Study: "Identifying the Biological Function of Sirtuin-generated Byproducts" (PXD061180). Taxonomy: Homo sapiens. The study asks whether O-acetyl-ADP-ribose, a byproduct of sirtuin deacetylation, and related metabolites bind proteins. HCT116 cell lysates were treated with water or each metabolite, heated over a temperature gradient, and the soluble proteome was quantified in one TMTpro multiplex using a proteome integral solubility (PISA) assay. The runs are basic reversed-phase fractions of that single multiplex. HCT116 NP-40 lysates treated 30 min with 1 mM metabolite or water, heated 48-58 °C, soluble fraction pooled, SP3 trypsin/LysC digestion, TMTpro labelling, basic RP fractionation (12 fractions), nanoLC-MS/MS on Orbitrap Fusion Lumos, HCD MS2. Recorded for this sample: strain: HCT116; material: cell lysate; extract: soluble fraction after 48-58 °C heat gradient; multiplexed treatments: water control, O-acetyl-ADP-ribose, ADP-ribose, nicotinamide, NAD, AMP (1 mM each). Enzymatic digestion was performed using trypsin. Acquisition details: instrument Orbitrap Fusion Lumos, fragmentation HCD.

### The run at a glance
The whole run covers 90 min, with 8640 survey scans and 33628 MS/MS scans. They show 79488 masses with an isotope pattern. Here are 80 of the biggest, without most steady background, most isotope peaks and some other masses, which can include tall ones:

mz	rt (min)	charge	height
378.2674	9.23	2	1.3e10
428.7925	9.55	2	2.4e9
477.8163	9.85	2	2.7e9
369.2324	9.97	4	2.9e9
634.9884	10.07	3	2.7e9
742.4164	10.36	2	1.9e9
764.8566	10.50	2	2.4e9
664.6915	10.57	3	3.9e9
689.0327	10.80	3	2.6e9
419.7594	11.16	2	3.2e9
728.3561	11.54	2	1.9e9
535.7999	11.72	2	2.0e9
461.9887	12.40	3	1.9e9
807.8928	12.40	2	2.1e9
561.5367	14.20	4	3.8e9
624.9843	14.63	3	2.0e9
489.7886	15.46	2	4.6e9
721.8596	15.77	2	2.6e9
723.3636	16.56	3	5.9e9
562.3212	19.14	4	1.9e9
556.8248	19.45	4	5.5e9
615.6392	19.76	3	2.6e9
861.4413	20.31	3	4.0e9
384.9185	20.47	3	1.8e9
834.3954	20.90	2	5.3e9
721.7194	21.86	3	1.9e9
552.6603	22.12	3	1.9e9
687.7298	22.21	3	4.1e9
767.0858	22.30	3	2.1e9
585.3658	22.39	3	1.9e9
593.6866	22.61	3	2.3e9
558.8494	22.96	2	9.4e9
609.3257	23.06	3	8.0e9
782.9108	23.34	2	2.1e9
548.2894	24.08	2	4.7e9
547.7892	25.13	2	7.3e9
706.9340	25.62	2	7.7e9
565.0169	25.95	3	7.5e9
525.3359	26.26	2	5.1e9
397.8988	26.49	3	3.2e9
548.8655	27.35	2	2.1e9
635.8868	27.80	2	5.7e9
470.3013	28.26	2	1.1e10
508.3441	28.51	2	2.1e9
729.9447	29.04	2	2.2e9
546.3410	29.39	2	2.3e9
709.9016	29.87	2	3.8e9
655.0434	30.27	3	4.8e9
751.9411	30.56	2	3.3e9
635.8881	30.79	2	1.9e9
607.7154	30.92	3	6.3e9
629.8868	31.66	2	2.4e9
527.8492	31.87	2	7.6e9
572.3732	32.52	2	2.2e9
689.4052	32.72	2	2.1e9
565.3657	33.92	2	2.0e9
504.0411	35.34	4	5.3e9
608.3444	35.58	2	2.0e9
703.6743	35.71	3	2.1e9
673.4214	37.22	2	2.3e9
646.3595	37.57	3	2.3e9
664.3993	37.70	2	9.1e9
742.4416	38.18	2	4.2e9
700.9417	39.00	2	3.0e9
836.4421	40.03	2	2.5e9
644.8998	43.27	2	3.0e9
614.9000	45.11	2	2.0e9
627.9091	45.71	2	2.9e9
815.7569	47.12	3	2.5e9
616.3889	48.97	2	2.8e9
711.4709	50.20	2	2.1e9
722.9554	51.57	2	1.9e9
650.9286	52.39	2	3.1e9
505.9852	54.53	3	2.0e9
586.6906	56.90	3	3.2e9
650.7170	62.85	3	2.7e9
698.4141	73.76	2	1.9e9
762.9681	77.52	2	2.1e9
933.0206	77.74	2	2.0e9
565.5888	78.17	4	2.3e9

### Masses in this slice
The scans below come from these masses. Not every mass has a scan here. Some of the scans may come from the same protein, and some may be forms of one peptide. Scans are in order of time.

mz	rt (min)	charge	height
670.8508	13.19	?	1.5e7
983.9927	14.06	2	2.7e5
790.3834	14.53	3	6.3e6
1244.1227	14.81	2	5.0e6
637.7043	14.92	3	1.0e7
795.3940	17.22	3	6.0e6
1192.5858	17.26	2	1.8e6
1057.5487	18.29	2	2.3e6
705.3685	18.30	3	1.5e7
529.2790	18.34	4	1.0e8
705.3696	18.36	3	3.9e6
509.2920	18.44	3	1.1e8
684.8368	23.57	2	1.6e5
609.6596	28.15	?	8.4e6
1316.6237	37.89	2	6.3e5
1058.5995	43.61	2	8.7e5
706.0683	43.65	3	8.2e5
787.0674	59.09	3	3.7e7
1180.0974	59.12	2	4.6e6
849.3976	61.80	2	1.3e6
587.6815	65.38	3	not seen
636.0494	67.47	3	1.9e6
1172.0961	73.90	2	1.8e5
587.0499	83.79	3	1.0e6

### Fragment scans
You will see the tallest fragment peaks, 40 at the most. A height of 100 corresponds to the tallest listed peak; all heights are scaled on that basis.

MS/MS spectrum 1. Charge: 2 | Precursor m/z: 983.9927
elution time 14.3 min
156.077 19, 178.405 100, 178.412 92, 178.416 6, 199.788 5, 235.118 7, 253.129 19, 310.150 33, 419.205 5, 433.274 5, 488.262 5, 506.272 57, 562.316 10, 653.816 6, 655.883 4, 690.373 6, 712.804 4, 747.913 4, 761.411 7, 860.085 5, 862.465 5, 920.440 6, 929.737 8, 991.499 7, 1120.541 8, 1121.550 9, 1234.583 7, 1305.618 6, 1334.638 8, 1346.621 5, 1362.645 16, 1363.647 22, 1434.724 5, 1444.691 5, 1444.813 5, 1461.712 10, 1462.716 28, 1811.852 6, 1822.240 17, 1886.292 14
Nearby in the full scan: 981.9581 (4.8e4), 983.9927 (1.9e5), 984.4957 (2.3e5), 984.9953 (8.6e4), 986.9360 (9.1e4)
Likeliest peptide: (+304.21)-QEQATEENAGVPVGPH (99%)
Source protein: Paired amphipathic helix protein Sin3a (SIN3A, Q96ST3)
Labelled peaks: 156.08 (y1) | 235.12 (y2-H2O) | 253.13 (y2) | 310.15 (y3) | 433.27 (b1) | 506.27 (y5) | 562.32 (b2) | 690.37 (b3) | 761.41 (b4) | 862.47 (b5) | 991.50 (b6) | 1120.54 (b7) | 1121.55 (b7+i) | 1234.58 (b8) | 1305.62 (b9) | 1362.65 (b10) | 1363.65 (b10+i) | 1444.69 (b11-NH3) | 1461.71 (b11)

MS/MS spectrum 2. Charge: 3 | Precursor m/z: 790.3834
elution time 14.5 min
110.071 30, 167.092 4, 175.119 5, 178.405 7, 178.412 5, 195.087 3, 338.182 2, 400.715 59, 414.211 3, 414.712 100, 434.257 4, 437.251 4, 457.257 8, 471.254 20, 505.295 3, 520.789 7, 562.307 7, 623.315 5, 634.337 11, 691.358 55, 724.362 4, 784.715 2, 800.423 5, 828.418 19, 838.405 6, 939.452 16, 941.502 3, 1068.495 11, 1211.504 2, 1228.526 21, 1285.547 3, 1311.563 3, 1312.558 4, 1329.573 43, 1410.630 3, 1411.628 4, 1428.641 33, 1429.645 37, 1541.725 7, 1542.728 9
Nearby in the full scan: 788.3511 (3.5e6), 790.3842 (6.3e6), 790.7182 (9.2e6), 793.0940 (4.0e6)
Likeliest peptide: (+304.21)-EAEGHIVTC(+57.02)ETNTGEVYR (99%)
Source protein: Small nuclear ribonucleoprotein Sm D3 (SNRPD3, P62318)
Labelled peaks: 110.07 (imm(H)) | 167.09 (internal GH-CO) | 175.12 (y1) | 195.09 (internal GH) | 338.18 (y2) | 414.71 (b5^2) | 434.26 (b1) | 437.25 (y3) | 471.25 (b6^2) | 505.30 (b2) | 520.79 (b7^2) | 562.31 (b8-H2O^2) | 623.32 (y5) | 634.34 (b3) | 691.36 (b4) | 724.36 (y6) | 784.72 (precursor-NH3^3) | 800.42 (a5) | 828.42 (b5) | 838.41 (y7) | 939.45 (y8) | 941.50 (b6) | 1068.50 (y9) | 1211.50 (y10-NH3) | 1228.53 (y10) | 1311.56 (y11-H2O) | 1312.56 (y11-NH3) | 1329.57 (y11) | 1410.63 (y12-H2O) | 1411.63 (y12-NH3) | 1428.64 (y12) | 1429.65 (y12+i) | 1541.73 (y13) | 1542.73 (y13+i)

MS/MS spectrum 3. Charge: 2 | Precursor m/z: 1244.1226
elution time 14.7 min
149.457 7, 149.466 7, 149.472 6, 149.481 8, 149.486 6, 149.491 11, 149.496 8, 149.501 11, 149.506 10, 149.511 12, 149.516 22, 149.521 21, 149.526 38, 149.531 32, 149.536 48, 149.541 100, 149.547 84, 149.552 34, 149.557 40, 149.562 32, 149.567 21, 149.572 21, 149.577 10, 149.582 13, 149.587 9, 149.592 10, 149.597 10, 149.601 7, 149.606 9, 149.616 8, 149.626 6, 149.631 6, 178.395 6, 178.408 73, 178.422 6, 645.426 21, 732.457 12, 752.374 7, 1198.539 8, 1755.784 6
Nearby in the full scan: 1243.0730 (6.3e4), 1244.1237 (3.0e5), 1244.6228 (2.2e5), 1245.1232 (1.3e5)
Likeliest peptide: (+304.21)-SASSDTSEELNSQDSPPK(+304.21) (60%) or something else (40%)
Source protein: Na(+)/H(+) exchange regulatory cofactor NHE-RF1 (NHERF1, O14745), if the peptide is right
Labelled peaks: 645.43 (y3) | 732.46 (y4) | 752.37 (b5) | 1198.54 (b9) | 1755.78 (b14)

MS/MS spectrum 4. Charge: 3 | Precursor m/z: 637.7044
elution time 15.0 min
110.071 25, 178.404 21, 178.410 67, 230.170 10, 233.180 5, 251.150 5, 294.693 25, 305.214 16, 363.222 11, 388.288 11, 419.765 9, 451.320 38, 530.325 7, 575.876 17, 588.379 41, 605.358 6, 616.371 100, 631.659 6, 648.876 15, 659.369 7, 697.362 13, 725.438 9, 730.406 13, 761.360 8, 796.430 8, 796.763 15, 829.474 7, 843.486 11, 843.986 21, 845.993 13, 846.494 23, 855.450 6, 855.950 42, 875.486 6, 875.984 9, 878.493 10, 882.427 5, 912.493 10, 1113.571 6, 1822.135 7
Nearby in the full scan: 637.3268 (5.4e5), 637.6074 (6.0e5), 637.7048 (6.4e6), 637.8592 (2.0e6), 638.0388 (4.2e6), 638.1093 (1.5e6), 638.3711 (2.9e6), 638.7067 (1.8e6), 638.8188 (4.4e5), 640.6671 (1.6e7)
Likeliest peptide: (+304.21)-SGGVIK(+304.21)PPAM(+15.99)SSR (60%) or something else (40%)
Source protein: Dimethyladenosine transferase 2, mitochondrial (TFB2M, Q9H5Q4), if the peptide is right
Labelled peaks: 305.21 (intact tag) | 575.88 (b6^2) | 605.36 (b4) | 616.37 (precursor-CH4SO^3) | 697.36 (y7-CH4SO) | 761.36 (y7)

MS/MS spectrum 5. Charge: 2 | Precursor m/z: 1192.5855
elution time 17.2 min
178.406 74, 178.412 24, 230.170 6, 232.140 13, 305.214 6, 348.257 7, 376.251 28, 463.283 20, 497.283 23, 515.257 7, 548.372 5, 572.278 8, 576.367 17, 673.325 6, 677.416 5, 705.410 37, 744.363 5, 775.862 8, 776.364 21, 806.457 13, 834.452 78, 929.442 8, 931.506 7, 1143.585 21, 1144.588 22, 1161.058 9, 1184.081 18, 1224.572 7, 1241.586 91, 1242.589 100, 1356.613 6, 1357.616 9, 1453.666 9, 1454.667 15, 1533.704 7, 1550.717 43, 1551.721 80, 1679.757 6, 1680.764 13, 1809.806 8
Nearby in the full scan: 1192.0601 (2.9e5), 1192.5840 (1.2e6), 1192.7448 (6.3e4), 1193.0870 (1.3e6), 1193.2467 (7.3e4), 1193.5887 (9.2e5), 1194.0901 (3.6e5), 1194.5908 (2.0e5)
Likeliest peptide: (+304.21)-ASLEEPPDGPSAGQATGPGEGR (99%)
Source protein: Phosphatidylserine synthase 2 (PTDSS2, Q9BVG9)
Labelled peaks: 232.14 (y2) | 305.21 (intact tag) | 348.26 (a1) | 376.25 (b1) | 463.28 (b2) | 515.26 (y5) | 548.37 (a3) | 572.28 (y6) | 576.37 (b3) | 673.33 (y7) | 677.42 (a4) | 705.41 (b4) | 744.36 (y8) | 775.86 (y17^2) | 806.46 (a5) | 834.45 (b5) | 929.44 (y10) | 931.51 (b6) | 1143.59 (b8) | 1144.59 (b8+i) | 1184.08 (precursor-NH3^2) | 1241.59 (y14) | 1242.59 (y14+i) | 1356.61 (y15) | 1357.62 (y15+i) | 1453.67 (y16) | 1454.67 (y16+i) | 1533.70 (y17-NH3) | 1550.72 (y17) | 1679.76 (y18) | 1680.76 (y18+i)

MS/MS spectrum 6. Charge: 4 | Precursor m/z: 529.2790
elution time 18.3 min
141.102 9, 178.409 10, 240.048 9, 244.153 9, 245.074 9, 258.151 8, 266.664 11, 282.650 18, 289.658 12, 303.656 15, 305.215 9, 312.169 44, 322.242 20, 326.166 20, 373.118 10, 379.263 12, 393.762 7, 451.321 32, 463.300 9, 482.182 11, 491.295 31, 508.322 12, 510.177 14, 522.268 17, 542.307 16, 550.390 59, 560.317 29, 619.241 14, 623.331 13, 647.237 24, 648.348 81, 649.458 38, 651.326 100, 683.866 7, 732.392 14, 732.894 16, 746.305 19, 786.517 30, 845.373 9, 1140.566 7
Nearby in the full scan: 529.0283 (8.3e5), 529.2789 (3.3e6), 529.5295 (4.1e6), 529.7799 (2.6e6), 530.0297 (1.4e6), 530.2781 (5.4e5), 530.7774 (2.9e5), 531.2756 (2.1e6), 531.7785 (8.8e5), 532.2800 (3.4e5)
Likeliest peptide: (+304.21)-WC(+57.02)PAPDC(+57.02)HHVVK(+304.21) (99%)
Source protein: E3 ubiquitin-protein ligase ARIH1 (ARIH1, Q9Y4X5)
Labelled peaks: 305.22 (intact tag) | 373.12 (internal PDC(+57.02)) | 393.76 (y4^2) | 451.32 (y1) | 463.30 (a1) | 491.30 (b1) | 510.18 (internal PDC(+57.02)H) | 542.31 (y6^2) | 550.39 (y2) | 623.33 (a2) | 647.24 (internal PDC(+57.02)HH) | 648.35 (y8^2) | 649.46 (y3) | 651.33 (b2) | 683.87 (y9^2) | 732.39 (y10^2) | 732.89 (y10^2+i) | 746.31 (internal PDC(+57.02)HHV) | 786.52 (y4)

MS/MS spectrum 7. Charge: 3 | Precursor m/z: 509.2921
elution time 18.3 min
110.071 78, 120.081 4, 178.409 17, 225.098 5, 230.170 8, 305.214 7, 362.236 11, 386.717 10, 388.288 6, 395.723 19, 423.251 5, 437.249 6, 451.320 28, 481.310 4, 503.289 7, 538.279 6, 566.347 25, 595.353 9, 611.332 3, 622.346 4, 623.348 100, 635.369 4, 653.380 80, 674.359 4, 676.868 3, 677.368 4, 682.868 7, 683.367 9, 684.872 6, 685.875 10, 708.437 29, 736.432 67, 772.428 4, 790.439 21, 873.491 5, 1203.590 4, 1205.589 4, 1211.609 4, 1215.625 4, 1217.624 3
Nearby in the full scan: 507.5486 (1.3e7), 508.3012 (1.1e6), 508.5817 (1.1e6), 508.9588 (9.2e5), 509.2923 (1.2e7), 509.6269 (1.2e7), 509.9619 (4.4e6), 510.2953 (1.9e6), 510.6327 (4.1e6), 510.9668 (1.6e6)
Likeliest peptide: (+304.21)-GFNLHSDK(+304.21) (99%)
Source protein: Na(+)/H(+) exchange regulatory cofactor NHE-RF1 (NHERF1, O14745) (or a close relative)
Labelled peaks: 110.07 (imm(H)) | 120.08 (imm(F)) | 225.10 (internal HS) | 305.21 (intact tag) | 362.24 (b1) | 386.72 (y4-H2O^2) | 395.72 (y4^2) | 437.25 (b5^2) | 451.32 (y1) | 481.31 (a2) | 503.29 (precursor-H2O^3) | 538.28 (b7^2) | 566.35 (y2) | 595.35 (a3) | 623.35 (b3) | 635.37 (y3-H2O) | 653.38 (y3) | 708.44 (a4) | 736.43 (b4) | 772.43 (y4-H2O) | 790.44 (y4) | 873.49 (b5)

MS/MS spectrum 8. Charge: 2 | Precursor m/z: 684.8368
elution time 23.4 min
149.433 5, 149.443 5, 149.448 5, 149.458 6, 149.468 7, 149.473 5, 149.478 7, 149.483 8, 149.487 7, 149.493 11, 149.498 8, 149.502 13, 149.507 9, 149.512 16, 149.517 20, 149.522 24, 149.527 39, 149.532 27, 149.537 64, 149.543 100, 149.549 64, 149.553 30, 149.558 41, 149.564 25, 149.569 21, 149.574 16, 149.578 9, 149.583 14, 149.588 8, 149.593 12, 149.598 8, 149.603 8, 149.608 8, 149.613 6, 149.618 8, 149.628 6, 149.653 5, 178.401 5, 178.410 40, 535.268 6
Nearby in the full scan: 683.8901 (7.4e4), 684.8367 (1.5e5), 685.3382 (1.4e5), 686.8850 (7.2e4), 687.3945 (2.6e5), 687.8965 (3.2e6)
Likeliest peptide: (+304.21)-LIEAEDNM(+15.99)N (55%) or something else (45%)
Source protein: Small nuclear ribonucleoprotein Sm D3 (SNRPD3, P62318), if the peptide is right
Labelled peaks: none

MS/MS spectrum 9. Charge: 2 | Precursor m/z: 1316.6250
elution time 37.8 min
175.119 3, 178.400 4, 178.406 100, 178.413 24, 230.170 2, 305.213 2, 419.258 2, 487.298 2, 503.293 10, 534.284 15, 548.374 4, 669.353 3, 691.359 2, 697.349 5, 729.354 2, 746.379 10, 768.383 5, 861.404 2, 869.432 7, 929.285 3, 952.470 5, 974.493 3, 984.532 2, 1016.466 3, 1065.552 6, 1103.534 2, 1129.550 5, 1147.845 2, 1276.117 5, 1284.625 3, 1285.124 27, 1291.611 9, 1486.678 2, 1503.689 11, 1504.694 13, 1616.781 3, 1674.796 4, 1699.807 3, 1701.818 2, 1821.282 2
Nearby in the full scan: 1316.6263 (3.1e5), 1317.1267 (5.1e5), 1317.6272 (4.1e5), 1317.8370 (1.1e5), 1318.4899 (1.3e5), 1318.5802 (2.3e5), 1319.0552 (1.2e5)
Likeliest peptide: (+304.21)-NDYATM(+15.99)LPDSTEIDQDTINR (99%)
Source protein: Isoform 2C2A of Collagen alpha-2(VI) chain (COL6A2, P12110-2) (or a close relative)
Labelled peaks: 175.12 (y1) | 305.21 (intact tag) | 419.26 (b1) | 503.29 (y4) | 534.28 (b2) | 669.35 (a3) | 697.35 (b3) | 729.35 (y6-NH3) | 746.38 (y6) | 768.38 (b4) | 861.40 (y7) | 869.43 (b5) | 952.47 (b6-CH4SO) | 974.49 (y8) | 1016.47 (b6) | 1065.55 (b7-CH4SO) | 1103.53 (y9) | 1129.55 (b7) | 1284.63 (precursor-CH4SO^2) | 1291.61 (y11) | 1503.69 (y13) | 1504.69 (y13+i) | 1616.78 (y14) | 1699.81 (y15-CH4SO)

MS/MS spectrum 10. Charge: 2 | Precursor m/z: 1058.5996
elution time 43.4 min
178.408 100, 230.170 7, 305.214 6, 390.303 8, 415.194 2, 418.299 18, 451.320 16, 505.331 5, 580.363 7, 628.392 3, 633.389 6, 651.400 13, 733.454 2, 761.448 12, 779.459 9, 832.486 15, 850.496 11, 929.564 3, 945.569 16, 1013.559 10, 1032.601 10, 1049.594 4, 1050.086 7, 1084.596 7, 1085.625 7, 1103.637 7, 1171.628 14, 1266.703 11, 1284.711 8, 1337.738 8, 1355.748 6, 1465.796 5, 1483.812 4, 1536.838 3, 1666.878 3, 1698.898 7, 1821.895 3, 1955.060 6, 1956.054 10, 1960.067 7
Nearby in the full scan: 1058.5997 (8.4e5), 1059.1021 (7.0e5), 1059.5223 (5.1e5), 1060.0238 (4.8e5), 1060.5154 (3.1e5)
Likeliest peptide: (+304.21)-ISQQALSAYAQAEK(+304.21) (99%)
Source protein: Tetratricopeptide repeat protein 5 (TTC5, Q8N0Z6)
Labelled peaks: 305.21 (intact tag) | 390.30 (a1) | 415.19 (internal SQQA) | 418.30 (b1) | 451.32 (y1) | 505.33 (b2) | 580.36 (y2) | 633.39 (b3) | 651.40 (y3) | 733.45 (a4) | 761.45 (b4) | 779.46 (y4) | 832.49 (b5) | 850.50 (y5) | 945.57 (b6) | 1013.56 (y6) | 1032.60 (b7) | 1049.59 (precursor-H2O^2) | 1050.09 (precursor-NH3^2) | 1084.60 (y7) | 1085.63 (b8-H2O) | 1103.64 (b8) | 1171.63 (y8) | 1266.70 (b9) | 1284.71 (y9) | 1337.74 (b10) | 1355.75 (y10) | 1465.80 (b11) | 1483.81 (y11) | 1536.84 (b12) | 1698.90 (y13)

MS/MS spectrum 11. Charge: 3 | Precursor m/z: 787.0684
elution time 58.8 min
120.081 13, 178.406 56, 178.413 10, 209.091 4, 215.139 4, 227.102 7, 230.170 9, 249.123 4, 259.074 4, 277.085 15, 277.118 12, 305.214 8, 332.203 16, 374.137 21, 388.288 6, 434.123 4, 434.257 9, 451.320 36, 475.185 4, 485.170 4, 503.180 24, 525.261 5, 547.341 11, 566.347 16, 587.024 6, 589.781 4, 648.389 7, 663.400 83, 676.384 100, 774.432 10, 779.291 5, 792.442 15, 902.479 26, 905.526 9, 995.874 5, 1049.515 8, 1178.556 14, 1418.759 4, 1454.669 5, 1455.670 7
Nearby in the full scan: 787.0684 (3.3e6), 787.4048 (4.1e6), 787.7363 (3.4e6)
Likeliest peptide: (+304.21)-ELEPEM(+15.99)EFEIEPDK(+304.21) (99%)
Source protein: Pinin (PNN, Q9H307)
Labelled peaks: 120.08 (imm(F)) | 209.09 (internal EP-H2O) | 227.10 (internal EP) | 249.12 (internal EF-CO) | 259.07 (internal EM(+15.99)-H2O) | 277.09 (internal EM(+15.99)) | 277.12 (internal EF) | 305.21 (intact tag) | 332.20 (y3^2) | 374.14 (internal PEM(+15.99)) | 434.26 (b1) | 451.32 (y1) | 503.18 (internal EPEM(+15.99)) | 547.34 (b2) | 566.35 (y2) | 648.39 (a3) | 663.40 (y3) | 676.38 (b3) | 774.43 (y4-H2O) | 779.29 (internal PEM(+15.99)EFE) | 792.44 (y4) | 902.48 (b5) | 905.53 (y5) | 1049.52 (b6) | 1178.56 (b7) | 1454.67 (b9) | 1455.67 (b9+i)

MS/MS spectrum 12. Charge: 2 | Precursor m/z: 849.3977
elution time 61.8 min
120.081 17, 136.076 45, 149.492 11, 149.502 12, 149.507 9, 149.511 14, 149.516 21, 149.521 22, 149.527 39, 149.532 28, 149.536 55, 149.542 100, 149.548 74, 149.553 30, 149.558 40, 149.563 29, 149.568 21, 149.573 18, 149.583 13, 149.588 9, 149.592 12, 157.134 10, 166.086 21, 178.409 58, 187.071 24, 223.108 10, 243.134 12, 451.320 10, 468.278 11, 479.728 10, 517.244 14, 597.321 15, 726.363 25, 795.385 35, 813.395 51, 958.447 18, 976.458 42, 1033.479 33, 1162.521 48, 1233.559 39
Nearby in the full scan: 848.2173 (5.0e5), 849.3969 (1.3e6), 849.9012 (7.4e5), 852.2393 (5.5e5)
Likeliest peptide: (+304.21)-YEESYGEALEGF (99%)
Source protein: Tetratricopeptide repeat protein 5 (TTC5, Q8N0Z6)
Labelled peaks: 120.08 (imm(F)) | 136.08 (imm(Y)) | 166.09 (y1) | 223.11 (y2) | 468.28 (b1) | 597.32 (b2) | 726.36 (b3) | 795.39 (b4-H2O) | 813.40 (b4) | 958.45 (b5-H2O) | 976.46 (b5) | 1033.48 (b6) | 1162.52 (b7) | 1233.56 (b8)

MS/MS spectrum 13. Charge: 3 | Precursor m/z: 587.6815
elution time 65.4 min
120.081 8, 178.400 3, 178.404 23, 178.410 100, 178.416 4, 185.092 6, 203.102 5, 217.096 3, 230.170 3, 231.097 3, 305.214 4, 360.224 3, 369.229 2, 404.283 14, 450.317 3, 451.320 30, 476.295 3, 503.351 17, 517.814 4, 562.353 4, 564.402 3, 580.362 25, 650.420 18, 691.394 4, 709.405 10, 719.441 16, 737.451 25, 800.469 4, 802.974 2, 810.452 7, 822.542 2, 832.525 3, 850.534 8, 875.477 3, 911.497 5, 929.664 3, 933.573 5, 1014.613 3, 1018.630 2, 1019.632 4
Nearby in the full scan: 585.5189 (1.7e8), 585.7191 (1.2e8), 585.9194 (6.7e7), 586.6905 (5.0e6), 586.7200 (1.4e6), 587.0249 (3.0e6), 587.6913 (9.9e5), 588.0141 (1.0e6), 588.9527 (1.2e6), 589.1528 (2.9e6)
Likeliest peptide: (+304.21)-VVFSLTTEEK(+304.21) (99%)
Source protein: Tetratricopeptide repeat protein 5 (TTC5, Q8N0Z6)
Labelled peaks: 120.08 (imm(F)) | 185.09 (internal TT-H2O) | 203.10 (internal TT) | 231.10 (internal TE) | 305.21 (intact tag) | 404.28 (b1) | 451.32 (y1) | 503.35 (b2) | 562.35 (y2-H2O) | 580.36 (y2) | 650.42 (b3) | 691.39 (y3-H2O) | 709.41 (y3) | 719.44 (b4-H2O) | 737.45 (b4) | 810.45 (y4) | 822.54 (a5) | 832.53 (b5-H2O) | 850.53 (b5) | 911.50 (y5) | 933.57 (b6-H2O)

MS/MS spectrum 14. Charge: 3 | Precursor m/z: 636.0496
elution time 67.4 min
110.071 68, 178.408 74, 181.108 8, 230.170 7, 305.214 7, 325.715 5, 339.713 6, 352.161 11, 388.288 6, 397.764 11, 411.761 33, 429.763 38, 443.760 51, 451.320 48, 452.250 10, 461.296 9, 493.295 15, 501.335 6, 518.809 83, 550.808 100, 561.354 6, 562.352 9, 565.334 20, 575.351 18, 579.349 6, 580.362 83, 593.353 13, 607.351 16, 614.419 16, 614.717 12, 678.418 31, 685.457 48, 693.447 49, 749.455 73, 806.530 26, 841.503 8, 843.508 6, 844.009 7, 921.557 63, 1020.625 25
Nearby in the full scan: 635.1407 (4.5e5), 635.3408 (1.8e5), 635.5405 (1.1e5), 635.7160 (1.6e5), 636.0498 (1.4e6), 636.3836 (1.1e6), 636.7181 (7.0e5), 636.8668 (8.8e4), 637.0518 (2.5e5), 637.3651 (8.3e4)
Likeliest peptide: (+304.21)-M(+15.99)LLAHVDLIEK(+304.21) (99%)
Source protein: DNA-directed RNA polymerases I, II, and III subunit RPABC5 (POLR2L, P62875)
Labelled peaks: 110.07 (imm(H)) | 305.21 (intact tag) | 352.16 (internal HVD) | 443.76 (b5^2) | 451.32 (y1) | 452.25 (b1) | 493.30 (b6^2) | 501.34 (b2-CH4SO) | 550.81 (b7^2) | 562.35 (y2-H2O) | 565.33 (b2) | 579.35 (y7^2) | 580.36 (y2) | 607.35 (b8^2) | 614.42 (b3-CH4SO) | 614.72 (precursor-CH4SO^3) | 678.42 (b3) | 685.46 (b4-CH4SO) | 693.45 (y3) | 749.46 (b4) | 806.53 (y4) | 921.56 (y5) | 1020.63 (y6)

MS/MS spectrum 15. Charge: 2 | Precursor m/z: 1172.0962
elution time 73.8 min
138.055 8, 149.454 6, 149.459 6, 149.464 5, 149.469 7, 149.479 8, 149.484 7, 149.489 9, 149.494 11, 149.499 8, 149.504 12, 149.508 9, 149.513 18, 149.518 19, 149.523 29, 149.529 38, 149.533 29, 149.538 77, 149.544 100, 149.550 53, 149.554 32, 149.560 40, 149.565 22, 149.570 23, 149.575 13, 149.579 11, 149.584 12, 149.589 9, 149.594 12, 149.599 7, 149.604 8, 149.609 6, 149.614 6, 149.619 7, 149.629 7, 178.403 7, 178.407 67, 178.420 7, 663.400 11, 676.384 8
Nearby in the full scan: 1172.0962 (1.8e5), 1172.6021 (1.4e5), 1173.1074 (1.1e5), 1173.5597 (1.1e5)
Likeliest peptide: (+304.21)-ELEPEMEFEIEPDK(+304.21) (60%) or something else (40%)
Source protein: Pinin (PNN, Q9H307), if the peptide is right
Labelled peaks: 663.40 (y3) | 676.38 (b3)

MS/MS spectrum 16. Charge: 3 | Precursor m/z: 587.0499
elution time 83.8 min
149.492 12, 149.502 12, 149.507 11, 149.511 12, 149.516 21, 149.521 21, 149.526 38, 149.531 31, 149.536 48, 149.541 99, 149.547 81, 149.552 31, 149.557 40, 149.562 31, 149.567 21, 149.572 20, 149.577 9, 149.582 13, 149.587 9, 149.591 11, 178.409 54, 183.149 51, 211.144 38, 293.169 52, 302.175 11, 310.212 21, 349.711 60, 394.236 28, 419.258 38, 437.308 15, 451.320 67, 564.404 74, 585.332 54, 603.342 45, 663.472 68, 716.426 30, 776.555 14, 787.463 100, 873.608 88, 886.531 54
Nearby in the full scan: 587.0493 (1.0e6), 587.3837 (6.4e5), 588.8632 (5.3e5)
Likeliest peptide: (+304.21)-NPSIAVPIVLK(+304.21) (99%)
Source protein: Paired amphipathic helix protein Sin3a (SIN3A, Q96ST3)
Labelled peaks: 183.15 (internal PI-CO) | 211.14 (internal PI) | 310.21 (internal VPI) | 419.26 (b1) | 437.31 (y5^2) | 451.32 (y1) | 564.40 (y2) | 585.33 (b3-H2O) | 603.34 (b3) | 663.47 (y3) | 716.43 (b4) | 776.56 (y4) | 787.46 (b5) | 873.61 (y5) | 886.53 (b6)

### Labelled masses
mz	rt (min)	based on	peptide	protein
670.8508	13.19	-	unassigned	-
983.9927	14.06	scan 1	(+304.21)-QEQATEENAGVPVGPH	SIN3A
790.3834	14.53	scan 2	(+304.21)-EAEGHIVTC(+57.02)ETNTGEVYR	SNRPD3
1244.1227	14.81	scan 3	(+304.21)-SASSDTSEELNSQDSPPK(+304.21) (uncertain)	NHERF1, if the peptide is right
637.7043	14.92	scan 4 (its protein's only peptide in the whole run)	(+304.21)-SGGVIK(+304.21)PPAM(+15.99)SSR (uncertain)	TFB2M, if the peptide is right (rests on one peptide)
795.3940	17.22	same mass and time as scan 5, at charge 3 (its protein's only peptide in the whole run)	(+304.21)-ASLEEPPDGPSAGQATGPGEGR	PTDSS2 (rests on one peptide)
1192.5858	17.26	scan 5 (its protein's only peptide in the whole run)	(+304.21)-ASLEEPPDGPSAGQATGPGEGR	PTDSS2 (rests on one peptide)
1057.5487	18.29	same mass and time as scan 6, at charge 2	(+304.21)-WC(+57.02)PAPDC(+57.02)HHVVK(+304.21)	ARIH1
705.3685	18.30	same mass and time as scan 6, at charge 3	(+304.21)-WC(+57.02)PAPDC(+57.02)HHVVK(+304.21)	ARIH1
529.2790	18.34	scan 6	(+304.21)-WC(+57.02)PAPDC(+57.02)HHVVK(+304.21)	ARIH1
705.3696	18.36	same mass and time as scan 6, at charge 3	(+304.21)-WC(+57.02)PAPDC(+57.02)HHVVK(+304.21)	ARIH1
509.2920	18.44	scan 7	(+304.21)-GFNLHSDK(+304.21)	NHERF1 (or a close relative)
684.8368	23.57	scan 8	(+304.21)-LIEAEDNM(+15.99)N (uncertain)	SNRPD3, if the peptide is right
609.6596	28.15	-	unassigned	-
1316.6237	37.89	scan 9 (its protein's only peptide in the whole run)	(+304.21)-NDYATM(+15.99)LPDSTEIDQDTINR	COL6A2 (or a close relative) (rests on one peptide)
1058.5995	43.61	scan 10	(+304.21)-ISQQALSAYAQAEK(+304.21)	TTC5
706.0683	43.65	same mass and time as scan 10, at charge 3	(+304.21)-ISQQALSAYAQAEK(+304.21)	TTC5
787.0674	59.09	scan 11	(+304.21)-ELEPEM(+15.99)EFEIEPDK(+304.21)	PNN
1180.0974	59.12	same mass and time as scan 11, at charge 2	(+304.21)-ELEPEM(+15.99)EFEIEPDK(+304.21)	PNN
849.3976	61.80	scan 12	(+304.21)-YEESYGEALEGF	TTC5
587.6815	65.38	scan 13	(+304.21)-VVFSLTTEEK(+304.21)	TTC5
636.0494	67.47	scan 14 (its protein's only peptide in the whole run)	(+304.21)-M(+15.99)LLAHVDLIEK(+304.21)	POLR2L (rests on one peptide)
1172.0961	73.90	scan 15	(+304.21)-ELEPEMEFEIEPDK(+304.21) (uncertain)	PNN, if the peptide is right
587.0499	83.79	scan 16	(+304.21)-NPSIAVPIVLK(+304.21)	SIN3A

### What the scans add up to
- Scans 1 and 16: 2 peptides of Paired amphipathic helix protein Sin3a (SIN3A, Q96ST3). These scans cover residues 687-697 and 761-776 of its 1273 residues.
- Scans 10, 12 and 13: 3 peptides of Tetratricopeptide repeat protein 5 (TTC5, Q8N0Z6). These scans cover residues 202-215, 236-247 and 341-350 of its 440 residues.